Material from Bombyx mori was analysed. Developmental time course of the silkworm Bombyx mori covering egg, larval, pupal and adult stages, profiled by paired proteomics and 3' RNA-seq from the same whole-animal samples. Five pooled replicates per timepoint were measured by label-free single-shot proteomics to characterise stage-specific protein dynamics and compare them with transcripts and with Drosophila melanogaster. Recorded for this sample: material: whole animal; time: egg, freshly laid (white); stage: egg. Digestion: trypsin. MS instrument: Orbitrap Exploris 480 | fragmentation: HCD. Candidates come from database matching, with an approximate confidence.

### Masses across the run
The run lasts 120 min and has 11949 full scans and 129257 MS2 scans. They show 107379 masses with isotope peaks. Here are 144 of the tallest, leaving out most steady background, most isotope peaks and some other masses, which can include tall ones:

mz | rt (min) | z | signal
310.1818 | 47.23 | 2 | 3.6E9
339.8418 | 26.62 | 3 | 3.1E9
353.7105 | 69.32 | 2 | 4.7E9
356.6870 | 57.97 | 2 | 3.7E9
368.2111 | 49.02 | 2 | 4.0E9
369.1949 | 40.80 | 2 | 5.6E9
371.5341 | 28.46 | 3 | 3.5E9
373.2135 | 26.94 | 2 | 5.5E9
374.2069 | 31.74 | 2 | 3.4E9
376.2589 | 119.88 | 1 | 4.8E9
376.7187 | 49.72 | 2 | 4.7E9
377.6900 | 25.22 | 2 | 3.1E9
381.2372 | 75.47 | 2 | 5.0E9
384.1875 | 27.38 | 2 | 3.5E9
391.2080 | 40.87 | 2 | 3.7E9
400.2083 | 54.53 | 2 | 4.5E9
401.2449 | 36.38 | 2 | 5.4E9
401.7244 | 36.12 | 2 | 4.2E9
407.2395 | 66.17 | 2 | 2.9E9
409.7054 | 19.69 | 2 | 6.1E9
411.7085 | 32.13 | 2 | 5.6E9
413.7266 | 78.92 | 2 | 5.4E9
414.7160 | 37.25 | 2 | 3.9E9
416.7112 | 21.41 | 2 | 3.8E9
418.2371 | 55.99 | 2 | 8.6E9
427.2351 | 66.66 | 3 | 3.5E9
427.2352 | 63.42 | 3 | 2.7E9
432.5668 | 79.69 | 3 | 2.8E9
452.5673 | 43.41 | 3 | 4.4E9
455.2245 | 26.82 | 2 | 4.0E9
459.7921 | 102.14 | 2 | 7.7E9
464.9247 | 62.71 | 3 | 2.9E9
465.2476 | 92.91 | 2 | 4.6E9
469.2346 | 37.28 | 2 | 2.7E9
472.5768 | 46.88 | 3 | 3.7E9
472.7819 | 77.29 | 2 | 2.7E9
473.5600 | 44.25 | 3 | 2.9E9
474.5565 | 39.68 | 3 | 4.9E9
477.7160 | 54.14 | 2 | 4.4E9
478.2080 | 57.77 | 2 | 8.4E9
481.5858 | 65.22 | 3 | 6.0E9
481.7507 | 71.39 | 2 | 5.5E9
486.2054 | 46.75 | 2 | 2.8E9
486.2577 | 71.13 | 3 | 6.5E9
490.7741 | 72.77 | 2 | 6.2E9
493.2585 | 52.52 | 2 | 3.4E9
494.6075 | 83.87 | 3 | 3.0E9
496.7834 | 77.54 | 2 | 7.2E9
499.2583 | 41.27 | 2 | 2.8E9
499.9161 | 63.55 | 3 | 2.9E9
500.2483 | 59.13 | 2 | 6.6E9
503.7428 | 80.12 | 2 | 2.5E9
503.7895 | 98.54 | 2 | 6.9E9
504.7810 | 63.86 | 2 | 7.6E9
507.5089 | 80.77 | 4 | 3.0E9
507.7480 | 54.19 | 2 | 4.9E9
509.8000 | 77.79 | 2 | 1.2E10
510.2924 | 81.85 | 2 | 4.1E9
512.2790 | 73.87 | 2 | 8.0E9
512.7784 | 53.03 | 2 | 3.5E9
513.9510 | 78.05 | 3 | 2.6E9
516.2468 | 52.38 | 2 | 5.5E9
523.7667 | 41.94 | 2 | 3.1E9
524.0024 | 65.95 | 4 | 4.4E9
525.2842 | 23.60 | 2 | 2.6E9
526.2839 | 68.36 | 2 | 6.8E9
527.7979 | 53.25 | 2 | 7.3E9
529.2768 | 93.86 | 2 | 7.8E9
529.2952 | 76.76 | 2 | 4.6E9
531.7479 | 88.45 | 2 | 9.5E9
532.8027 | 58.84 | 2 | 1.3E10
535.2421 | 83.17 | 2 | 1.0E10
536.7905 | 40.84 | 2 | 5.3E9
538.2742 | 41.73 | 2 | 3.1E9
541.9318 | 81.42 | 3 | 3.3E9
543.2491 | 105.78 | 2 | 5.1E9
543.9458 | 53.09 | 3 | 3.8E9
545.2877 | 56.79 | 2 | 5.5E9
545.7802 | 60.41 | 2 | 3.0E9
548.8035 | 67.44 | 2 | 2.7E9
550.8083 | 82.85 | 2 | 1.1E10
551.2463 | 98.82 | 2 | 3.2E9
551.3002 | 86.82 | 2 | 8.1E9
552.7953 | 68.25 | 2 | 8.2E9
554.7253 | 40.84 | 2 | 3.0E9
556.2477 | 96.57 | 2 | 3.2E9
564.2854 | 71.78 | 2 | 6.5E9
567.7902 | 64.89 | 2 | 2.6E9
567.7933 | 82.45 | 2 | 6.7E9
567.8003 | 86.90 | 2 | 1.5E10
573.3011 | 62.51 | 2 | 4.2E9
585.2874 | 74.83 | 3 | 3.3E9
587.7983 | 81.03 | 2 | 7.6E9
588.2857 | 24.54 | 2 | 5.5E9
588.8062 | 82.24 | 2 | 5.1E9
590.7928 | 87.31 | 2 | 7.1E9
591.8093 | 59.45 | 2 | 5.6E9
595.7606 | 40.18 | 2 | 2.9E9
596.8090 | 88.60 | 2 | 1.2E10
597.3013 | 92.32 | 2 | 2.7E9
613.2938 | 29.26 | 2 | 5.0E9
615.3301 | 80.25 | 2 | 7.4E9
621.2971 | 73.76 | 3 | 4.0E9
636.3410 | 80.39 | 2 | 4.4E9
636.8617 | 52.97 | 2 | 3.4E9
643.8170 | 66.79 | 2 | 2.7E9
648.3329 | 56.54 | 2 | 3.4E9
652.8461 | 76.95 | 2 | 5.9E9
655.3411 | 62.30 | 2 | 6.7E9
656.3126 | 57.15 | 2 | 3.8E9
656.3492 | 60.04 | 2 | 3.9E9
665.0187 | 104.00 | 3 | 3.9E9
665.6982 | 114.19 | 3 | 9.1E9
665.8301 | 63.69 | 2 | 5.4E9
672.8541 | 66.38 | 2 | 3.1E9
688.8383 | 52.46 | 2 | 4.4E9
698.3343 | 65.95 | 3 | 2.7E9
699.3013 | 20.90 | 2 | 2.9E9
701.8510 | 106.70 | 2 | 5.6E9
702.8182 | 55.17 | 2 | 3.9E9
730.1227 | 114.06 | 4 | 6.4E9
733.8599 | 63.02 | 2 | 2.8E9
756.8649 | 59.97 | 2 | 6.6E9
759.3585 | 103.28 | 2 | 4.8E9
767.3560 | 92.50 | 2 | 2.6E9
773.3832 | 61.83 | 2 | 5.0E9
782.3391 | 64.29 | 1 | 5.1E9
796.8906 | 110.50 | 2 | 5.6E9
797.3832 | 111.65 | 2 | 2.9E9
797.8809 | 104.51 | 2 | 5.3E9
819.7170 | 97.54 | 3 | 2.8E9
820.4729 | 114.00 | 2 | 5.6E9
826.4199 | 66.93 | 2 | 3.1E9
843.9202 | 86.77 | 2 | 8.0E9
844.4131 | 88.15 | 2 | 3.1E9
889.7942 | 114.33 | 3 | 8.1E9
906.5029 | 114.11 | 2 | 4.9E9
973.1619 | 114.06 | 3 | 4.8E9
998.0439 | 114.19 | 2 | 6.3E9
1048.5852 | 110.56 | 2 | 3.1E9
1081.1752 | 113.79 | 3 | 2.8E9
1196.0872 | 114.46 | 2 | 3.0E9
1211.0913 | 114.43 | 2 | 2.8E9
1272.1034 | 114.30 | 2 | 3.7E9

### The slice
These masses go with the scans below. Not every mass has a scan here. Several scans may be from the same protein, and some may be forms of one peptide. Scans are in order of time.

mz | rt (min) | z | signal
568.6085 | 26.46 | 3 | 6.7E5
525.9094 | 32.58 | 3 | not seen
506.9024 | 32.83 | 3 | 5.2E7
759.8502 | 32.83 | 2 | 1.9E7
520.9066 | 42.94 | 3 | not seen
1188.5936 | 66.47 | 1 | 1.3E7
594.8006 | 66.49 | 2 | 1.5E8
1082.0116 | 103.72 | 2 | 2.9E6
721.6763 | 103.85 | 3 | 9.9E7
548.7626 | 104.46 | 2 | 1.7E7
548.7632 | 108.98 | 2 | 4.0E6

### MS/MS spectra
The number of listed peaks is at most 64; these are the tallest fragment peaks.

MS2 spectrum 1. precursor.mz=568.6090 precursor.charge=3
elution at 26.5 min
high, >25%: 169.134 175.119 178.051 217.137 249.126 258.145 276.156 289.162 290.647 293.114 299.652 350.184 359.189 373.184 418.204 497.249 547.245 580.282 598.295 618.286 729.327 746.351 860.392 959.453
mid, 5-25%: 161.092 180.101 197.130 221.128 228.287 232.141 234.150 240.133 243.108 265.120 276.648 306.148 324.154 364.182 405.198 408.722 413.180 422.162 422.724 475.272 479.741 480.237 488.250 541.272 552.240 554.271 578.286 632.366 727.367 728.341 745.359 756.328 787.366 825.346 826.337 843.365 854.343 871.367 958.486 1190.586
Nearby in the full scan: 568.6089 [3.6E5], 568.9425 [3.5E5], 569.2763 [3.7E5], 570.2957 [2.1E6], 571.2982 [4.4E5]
Ranking:
* (+57.02)-KSSHTFVNQAEENR	55%
* K(+57.02)SSHTFVNQAEENR	15%
* KSSH(+57.02)TFVNQAEENR	5%
* another sequence or form	25%
Positional isomers that this scan does not fully resolve.
Protein: folate gamma-glutamyl hydrolase (A0A8R2R0W1), if the peptide is right
Marked peaks, assuming the first:
ion	m/z
y1	175.12
internal NQ	243.11
b4(2+)	249.13
y4-18(2+)	265.12
y2	289.16
b5-18(2+)	290.65
b5(2+)	299.65
b6-18(2+)	364.18
b6(2+)	373.18
internal SSHT	413.18
y3	418.20
b7(2+)	422.72
b8(2+)	479.74
y8(2+)	480.24
b4	497.25
y4	547.25
b5-18	580.28
b5	598.30
y5	618.29
b6-18	727.37
b6-17	728.34
y6-17	729.33
b6	745.36
y6	746.35
y7-17	843.37
y7	860.39
b8	958.49
y8	959.45

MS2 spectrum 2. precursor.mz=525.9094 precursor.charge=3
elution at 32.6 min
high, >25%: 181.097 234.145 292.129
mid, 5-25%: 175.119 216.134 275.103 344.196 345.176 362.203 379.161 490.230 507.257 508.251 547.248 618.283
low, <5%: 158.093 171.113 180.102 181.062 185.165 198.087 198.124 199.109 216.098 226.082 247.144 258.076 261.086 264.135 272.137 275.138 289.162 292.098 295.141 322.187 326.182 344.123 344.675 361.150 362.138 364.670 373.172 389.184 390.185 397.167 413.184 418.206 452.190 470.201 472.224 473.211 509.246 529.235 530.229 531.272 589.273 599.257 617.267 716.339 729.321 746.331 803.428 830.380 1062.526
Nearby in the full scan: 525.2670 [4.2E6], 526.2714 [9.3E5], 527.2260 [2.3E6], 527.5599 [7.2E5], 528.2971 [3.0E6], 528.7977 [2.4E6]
Ranking:
* (+57.02)-SSHTFVNQAEENR	25%
* SSH(+57.02)TFVNQAEENR	15%
* another sequence or form	60%
Positional isomers that this scan does not fully resolve.
Protein: folate gamma-glutamyl hydrolase (A0A8R2R0W1), if the peptide is right
Marked peaks, assuming the first:
ion	m/z
y1-17	158.09
y1	175.12
y2-17	272.14
y2	289.16
y6-18(2+)	364.67
y3	418.21
b4-18	452.19
b4	470.20
y4-18	529.24
y4-17	530.23
y4	547.25
a5	589.27
b5-18	599.26
b5	617.27
y5	618.28
b6	716.34
y6-17	729.32
b7	830.38

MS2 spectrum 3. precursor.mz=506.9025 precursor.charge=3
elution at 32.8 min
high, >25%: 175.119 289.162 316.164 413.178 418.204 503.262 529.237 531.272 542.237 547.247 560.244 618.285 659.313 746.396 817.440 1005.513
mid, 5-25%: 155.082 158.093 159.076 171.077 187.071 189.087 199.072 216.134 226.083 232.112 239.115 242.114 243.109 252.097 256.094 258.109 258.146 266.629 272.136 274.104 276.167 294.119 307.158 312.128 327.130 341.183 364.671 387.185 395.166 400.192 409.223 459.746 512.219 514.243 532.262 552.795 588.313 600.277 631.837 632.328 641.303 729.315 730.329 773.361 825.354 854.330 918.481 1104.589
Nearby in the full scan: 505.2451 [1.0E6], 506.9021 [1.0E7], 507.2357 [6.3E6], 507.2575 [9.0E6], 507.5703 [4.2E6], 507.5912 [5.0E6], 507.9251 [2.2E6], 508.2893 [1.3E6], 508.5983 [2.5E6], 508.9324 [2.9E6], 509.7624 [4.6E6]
Ranking:
* SSHTFVNQAEENR	99%
Protein: folate gamma-glutamyl hydrolase (A0A8R2R0W1)
Marked peaks:
ion	m/z
y1-17	158.09
y1	175.12
internal HT	239.12
internal NQ	243.11
y2-17	272.14
y2	289.16
b3-18	294.12
b3	312.13
y6-18(2+)	364.67
b7(2+)	387.19
b4-18	395.17
y3-18	400.19
b4	413.18
y3	418.20
y4-18	529.24
b5-18	542.24
y4	547.25
b5	560.24
y5-18	600.28
y5	618.29
b6-18	641.30
b6	659.31
y6-17	729.32
b7	773.36
Probably co-isolated: AGESAVSTASKPQMR [z=3] - b3 258.11, y4 531.27, y6 746.40, y7 817.44, y8 918.48, y9 1005.51, y10 1104.59

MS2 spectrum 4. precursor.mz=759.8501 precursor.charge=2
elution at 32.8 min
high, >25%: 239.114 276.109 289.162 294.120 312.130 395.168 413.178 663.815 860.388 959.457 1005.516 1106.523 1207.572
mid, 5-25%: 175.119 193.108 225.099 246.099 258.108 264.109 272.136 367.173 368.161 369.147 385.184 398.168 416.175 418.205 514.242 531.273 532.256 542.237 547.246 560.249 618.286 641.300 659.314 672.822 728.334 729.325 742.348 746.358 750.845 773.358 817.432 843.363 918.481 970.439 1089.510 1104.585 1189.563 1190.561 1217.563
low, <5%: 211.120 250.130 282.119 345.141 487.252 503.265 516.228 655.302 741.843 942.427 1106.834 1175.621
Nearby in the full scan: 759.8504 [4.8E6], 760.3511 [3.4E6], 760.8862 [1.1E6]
The same neutral mass as scan 3, at another charge and at about the same time. Shared peaks include that scan's b5, b6, b7, y1, y2, y3, y4 and y5.
Ranking:
* SSHTFVNQAEENR	99%
Protein: folate gamma-glutamyl hydrolase (A0A8R2R0W1)
Marked peaks:
ion	m/z
y1	175.12
internal HT-28	211.12
internal SH	225.10
internal HT	239.11
y2-17	272.14
y2	289.16
b3-18	294.12
b3	312.13
a4	385.18
b4-18	395.17
b4	413.18
y3	418.21
b5-18	542.24
y4	547.25
b5	560.25
y5	618.29
b6-18	641.30
b6	659.31
y11-18(2+)	663.82
y11(2+)	672.82
y6-18	728.33
parent-18(2+)	750.85
b7	773.36
y7-17	843.36
y7	860.39
y8-17	942.43
y8	959.46
y9	1106.52
y10-18	1189.56
y10-18 13C	1190.56
y10	1207.57
Probably co-isolated: AGESAVSTASKPQMR [z=2] - b3 258.11, b4 345.14, b5 416.18, y4 531.27, y7 817.43, y8 918.48, y9 1005.52, y10 1104.59, y11 1175.62

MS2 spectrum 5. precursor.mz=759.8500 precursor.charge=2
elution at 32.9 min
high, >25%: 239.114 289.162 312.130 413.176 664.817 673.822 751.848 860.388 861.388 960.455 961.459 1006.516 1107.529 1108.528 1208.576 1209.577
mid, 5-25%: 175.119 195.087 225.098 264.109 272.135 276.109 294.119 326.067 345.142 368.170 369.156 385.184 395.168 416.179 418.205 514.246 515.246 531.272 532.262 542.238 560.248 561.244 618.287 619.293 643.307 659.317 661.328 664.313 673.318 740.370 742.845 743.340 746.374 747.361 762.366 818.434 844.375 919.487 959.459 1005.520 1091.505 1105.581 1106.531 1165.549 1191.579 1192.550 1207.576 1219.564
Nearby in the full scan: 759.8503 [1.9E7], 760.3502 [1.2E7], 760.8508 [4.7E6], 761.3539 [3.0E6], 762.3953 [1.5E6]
Same precursor as scan 4 and at about the same time. Shared peaks include scan 4's y1, y2, y3, y5, y7, y8, y9 and y10.
Ranking:
* SSHTFVNQAEENR	99%
Protein: folate gamma-glutamyl hydrolase (A0A8R2R0W1)
Marked peaks:
ion	m/z
y1	175.12
y2-17	272.14
y2	289.16
b3-18	294.12
b3	312.13
a4	385.18
b4-18	395.17
b4	413.18
y3	418.21
b5-18	542.24
b5	560.25
y5	618.29
b6	659.32
y11-17(2+)	664.31
y7	860.39
y8	959.46
y9	1106.53
y10	1207.58
Probably co-isolated: AGESAVSTASKPQMR [z=2] - b4 345.14, b5 416.18, b6 515.25, y4 531.27, y9 1005.52

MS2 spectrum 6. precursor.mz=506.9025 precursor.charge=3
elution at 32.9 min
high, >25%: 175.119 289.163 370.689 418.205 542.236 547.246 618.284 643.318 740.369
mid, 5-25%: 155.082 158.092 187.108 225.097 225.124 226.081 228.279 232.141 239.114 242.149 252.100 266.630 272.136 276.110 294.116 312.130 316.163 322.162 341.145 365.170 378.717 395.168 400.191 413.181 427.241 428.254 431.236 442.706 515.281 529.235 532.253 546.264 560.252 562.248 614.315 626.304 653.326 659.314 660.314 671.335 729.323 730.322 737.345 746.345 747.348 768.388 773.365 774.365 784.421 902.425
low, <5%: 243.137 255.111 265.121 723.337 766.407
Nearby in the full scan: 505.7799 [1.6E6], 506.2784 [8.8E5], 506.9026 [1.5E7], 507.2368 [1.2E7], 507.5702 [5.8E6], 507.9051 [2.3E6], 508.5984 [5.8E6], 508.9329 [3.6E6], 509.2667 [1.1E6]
The same precursor as scan 3 and at about the same time. The peaks in common include scan 3's b5, b6, b7, y1, y2, y3, y4 and y5.
Ranking:
* SSHTFVNQAEENR	99%
Protein: folate gamma-glutamyl hydrolase (A0A8R2R0W1)
Marked peaks:
ion	m/z
y1-17	158.09
y1	175.12
internal SH	225.10
internal HT	239.11
y4-18(2+)	265.12
y2-17	272.14
y2	289.16
b3-18	294.12
b3	312.13
b4-18	395.17
y3-18	400.19
b4	413.18
y3	418.21
b8-17(2+)	442.71
y4-18	529.24
a5	532.25
b5-18	542.24
y4	547.25
b5	560.25
y5	618.28
b6	659.31
y6-17	729.32
y6	746.35
b7	773.37

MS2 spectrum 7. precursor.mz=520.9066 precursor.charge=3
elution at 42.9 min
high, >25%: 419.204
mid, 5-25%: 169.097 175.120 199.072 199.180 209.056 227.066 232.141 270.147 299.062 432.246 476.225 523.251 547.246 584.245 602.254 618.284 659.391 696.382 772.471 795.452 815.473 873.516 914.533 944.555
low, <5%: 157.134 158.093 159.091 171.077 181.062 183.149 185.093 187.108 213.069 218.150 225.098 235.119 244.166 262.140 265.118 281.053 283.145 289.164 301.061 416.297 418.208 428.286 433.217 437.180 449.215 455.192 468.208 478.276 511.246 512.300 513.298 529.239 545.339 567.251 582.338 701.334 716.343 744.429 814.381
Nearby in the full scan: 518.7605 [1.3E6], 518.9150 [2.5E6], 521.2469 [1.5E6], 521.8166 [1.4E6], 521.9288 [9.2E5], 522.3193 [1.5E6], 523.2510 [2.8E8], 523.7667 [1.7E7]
Relative to scan 3, this peptide measures about 42.01 Da heavier. Shared peaks include scan 3's y1, y2, y3, y4 and y5. Moved by the same mass: that scan's b4 to 455.19, b5 to 602.25, b6 to 701.33.
Ranking:
* (+42.01)-SSHTFVNQAEENR	90%
Protein: folate gamma-glutamyl hydrolase (A0A8R2R0W1)
Marked peaks:
ion	m/z
y1-17	158.09
y1	175.12
b2-18	199.07
y4-18(2+)	265.12
y2	289.16
y3	418.21
b4-18	437.18
b4	455.19
y4-18	529.24
y4	547.25
b5-18	584.25
b5	602.25
y5	618.28
b6	701.33
y12(2+)	716.34

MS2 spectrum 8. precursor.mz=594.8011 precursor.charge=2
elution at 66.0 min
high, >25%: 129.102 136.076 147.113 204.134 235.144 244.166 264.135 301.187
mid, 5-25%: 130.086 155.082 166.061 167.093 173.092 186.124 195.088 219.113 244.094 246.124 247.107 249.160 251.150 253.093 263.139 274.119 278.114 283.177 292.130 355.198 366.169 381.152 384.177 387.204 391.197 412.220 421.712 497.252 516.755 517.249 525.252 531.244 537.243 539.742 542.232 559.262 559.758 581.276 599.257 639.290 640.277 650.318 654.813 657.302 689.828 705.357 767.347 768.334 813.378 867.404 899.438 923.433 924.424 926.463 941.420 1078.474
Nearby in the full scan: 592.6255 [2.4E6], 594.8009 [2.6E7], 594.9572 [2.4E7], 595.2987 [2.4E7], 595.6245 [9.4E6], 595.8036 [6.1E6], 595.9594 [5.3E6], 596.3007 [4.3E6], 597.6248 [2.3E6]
Ranking:
* YVIYNYEPK	99%
Protein: folate gamma-glutamyl hydrolase (A0A8R2R0W1)
Marked peaks:
ion	m/z
y1-18	129.10
y1-17	130.09
Y immonium	136.08
y1	147.11
a2	235.14
y2	244.17
b2	263.14
y3-18	355.20
internal IYN	391.20
y5	650.32
y6	813.38
y7	926.46

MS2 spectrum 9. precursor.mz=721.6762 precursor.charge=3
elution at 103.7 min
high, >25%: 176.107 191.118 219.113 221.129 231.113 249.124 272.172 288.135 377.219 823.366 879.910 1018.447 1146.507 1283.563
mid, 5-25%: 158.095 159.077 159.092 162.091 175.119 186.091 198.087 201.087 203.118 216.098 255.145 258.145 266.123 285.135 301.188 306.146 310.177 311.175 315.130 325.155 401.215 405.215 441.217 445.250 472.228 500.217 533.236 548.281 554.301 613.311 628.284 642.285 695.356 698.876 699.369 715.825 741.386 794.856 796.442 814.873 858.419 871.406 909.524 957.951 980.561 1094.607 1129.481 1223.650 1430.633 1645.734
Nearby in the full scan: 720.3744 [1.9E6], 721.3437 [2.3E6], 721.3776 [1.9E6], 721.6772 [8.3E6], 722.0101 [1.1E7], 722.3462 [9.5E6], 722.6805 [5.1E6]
Ranking:
* FTGVLGSAFHQC(+57.02)YFFEPR	99%
Protein: folate gamma-glutamyl hydrolase (A0A8R2R0W1)
Marked peaks:
ion	m/z
y1-17	158.10
internal TG	159.08
y1	175.12
internal AF-28	191.12
internal GSA-18	198.09
internal GSA	216.10
internal AF	219.11
a2	221.13
b2-18	231.11
b2	249.12
y2-17	255.15
internal TGV	258.15
internal HQ	266.12
y2	272.17
internal FH	285.14
b3-18	288.14
b3	306.15
a4	377.22
y3	401.22
b4	405.22
y4	548.28
y9(2+)	642.29
y5	695.36
y10(2+)	715.83
y12(2+)	794.86
y13(2+)	823.37
y6	858.42
y14(2+)	879.91
y16(2+)	957.95
y7	1018.45
y8-17	1129.48
y8	1146.51
y9	1283.56
y10	1430.63
y13	1645.73

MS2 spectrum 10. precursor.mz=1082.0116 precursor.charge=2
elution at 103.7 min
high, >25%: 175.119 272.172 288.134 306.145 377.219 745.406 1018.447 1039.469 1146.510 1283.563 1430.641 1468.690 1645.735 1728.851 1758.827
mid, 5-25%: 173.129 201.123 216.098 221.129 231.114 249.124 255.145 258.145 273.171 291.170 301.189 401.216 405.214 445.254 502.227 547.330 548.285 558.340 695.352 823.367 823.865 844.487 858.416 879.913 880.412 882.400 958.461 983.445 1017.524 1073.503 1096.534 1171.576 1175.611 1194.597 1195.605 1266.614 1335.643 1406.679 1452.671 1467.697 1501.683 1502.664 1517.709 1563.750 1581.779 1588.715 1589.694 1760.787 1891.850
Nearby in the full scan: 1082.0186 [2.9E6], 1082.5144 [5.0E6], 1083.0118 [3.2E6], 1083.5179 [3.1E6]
Same neutral mass as scan 9, at another charge and at about the same time. Recurring here: that scan's y6, y7, y8, y9, y10, y13, y13(2+) and y14(2+).
Ranking:
* FTGVLGSAFHQC(+57.02)YFFEPR	99%
Protein: folate gamma-glutamyl hydrolase (A0A8R2R0W1)
Marked peaks:
ion	m/z
y1	175.12
internal GSA	216.10
a2	221.13
b2-18	231.11
b2	249.12
y2-17	255.15
internal TGV	258.15
y2	272.17
b3-18	288.13
b3	306.15
a4	377.22
y3	401.22
b4	405.21
y4	548.29
y5	695.35
y13(2+)	823.37
y13(2+) 13C	823.87
y6	858.42
y14(2+)	879.91
y14(2+) 13C	880.41
b10	1017.52
y7	1018.45
parent-17(2+)	1073.50
y8	1146.51
y9	1283.56
y10	1430.64
b13	1468.69
y11	1501.68
y12	1588.72
y13	1645.74
y14	1758.83
b16	1891.85

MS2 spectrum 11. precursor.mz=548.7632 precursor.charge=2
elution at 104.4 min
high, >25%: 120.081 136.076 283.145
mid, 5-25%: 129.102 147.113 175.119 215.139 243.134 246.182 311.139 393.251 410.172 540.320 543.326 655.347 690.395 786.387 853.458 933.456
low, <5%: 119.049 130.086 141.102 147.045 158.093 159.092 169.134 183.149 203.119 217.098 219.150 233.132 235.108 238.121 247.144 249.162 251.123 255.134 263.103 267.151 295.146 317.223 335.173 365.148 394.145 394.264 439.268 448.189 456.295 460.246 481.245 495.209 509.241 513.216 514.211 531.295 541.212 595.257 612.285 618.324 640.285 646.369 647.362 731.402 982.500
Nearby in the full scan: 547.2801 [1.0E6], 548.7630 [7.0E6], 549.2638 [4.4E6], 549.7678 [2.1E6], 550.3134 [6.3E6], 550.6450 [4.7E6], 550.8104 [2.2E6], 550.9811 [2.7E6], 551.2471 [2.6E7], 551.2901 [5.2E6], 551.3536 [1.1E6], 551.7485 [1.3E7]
Ranking:
* YFMN(+0.98)FFVK	99%
Protein: folate gamma-glutamyl hydrolase (A0A8R2R0W1)
Marked peaks:
ion	m/z
F immonium	120.08
y1-18	129.10
y1-17	130.09
Y immonium	136.08
y1	147.11
internal FV-28	219.15
internal N(+0.98)F-28	235.11
y2	246.18
internal FV	247.14
internal N(+0.98)F	263.10
internal FF-28	267.15
a2	283.15
internal FF	295.15
b2	311.14
y3	393.25
internal FMN(+0.98)	394.15
internal N(+0.98)FF	410.17
internal N(+0.98)FFV	509.24
y4	540.32
internal FMN(+0.98)F	541.21
y5	655.35
y6	786.39
y7	933.46

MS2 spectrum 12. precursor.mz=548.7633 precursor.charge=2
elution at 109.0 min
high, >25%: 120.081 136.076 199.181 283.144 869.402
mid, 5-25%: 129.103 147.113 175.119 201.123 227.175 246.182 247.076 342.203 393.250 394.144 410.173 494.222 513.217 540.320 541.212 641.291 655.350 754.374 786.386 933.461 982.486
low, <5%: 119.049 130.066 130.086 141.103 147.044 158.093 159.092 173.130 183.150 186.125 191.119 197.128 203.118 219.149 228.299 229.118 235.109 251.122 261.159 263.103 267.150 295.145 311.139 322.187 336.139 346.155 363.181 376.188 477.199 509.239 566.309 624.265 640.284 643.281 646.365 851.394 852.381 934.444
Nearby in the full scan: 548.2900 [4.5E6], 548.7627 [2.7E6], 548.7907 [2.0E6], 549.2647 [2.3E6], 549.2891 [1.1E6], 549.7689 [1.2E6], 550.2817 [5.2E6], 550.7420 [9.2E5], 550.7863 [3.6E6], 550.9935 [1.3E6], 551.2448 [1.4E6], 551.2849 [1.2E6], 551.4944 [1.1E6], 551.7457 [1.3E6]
Same precursor as scan 11, but 5 min later. The peaks in common include that scan's b2, y1, y2, y3, y4, y5, y6 and y7.
Ranking:
* YFMN(+0.98)FFVK	98%
Protein: folate gamma-glutamyl hydrolase (A0A8R2R0W1)
Marked peaks:
ion	m/z
F immonium	120.08
y1-18	129.10
y1-17	130.09
Y immonium	136.08
y1	147.11
internal N(+0.98)F-28	235.11
y2	246.18
internal MN(+0.98)	247.08
internal N(+0.98)F	263.10
internal FF-28	267.15
a2	283.14
internal FF	295.15
b2	311.14
y3	393.25
internal FMN(+0.98)	394.14
internal N(+0.98)FF	410.17
internal N(+0.98)FFV	509.24
y4	540.32
internal FMN(+0.98)F	541.21
y5	655.35
y6	786.39
y7	933.46

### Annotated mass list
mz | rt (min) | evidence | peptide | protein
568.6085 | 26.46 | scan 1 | (+57.02)-KSSHTFVNQAEENR (uncertain) | folate gamma-glutamyl hydrolase (A0A8R2R0W1), if the peptide is right
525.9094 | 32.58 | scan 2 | (+57.02)-SSHTFVNQAEENR (only a guess) | folate gamma-glutamyl hydrolase (A0A8R2R0W1), if the peptide is right
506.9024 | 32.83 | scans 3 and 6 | SSHTFVNQAEENR | folate gamma-glutamyl hydrolase (A0A8R2R0W1)
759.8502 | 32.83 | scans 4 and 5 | SSHTFVNQAEENR | folate gamma-glutamyl hydrolase (A0A8R2R0W1)
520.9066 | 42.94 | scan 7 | (+42.01)-SSHTFVNQAEENR | folate gamma-glutamyl hydrolase (A0A8R2R0W1)
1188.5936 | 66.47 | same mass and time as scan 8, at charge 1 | YVIYNYEPK | folate gamma-glutamyl hydrolase (A0A8R2R0W1)
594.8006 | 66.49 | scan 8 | YVIYNYEPK | folate gamma-glutamyl hydrolase (A0A8R2R0W1)
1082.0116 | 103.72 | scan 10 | FTGVLGSAFHQC(+57.02)YFFEPR | folate gamma-glutamyl hydrolase (A0A8R2R0W1)
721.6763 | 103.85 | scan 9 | FTGVLGSAFHQC(+57.02)YFFEPR | folate gamma-glutamyl hydrolase (A0A8R2R0W1)
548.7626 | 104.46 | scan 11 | YFMN(+0.98)FFVK | folate gamma-glutamyl hydrolase (A0A8R2R0W1)
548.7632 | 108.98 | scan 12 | YFMN(+0.98)FFVK | folate gamma-glutamyl hydrolase (A0A8R2R0W1)

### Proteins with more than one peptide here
- Scans 3, 4, 5, 6, 7, 8, 9, 10, 11 and 12: 4 peptides of folate gamma-glutamyl hydrolase (A0A8R2R0W1). These scans cover residues 343-350 and 355-394 of its 399 residues. Scans 1 and 2 may belong here too.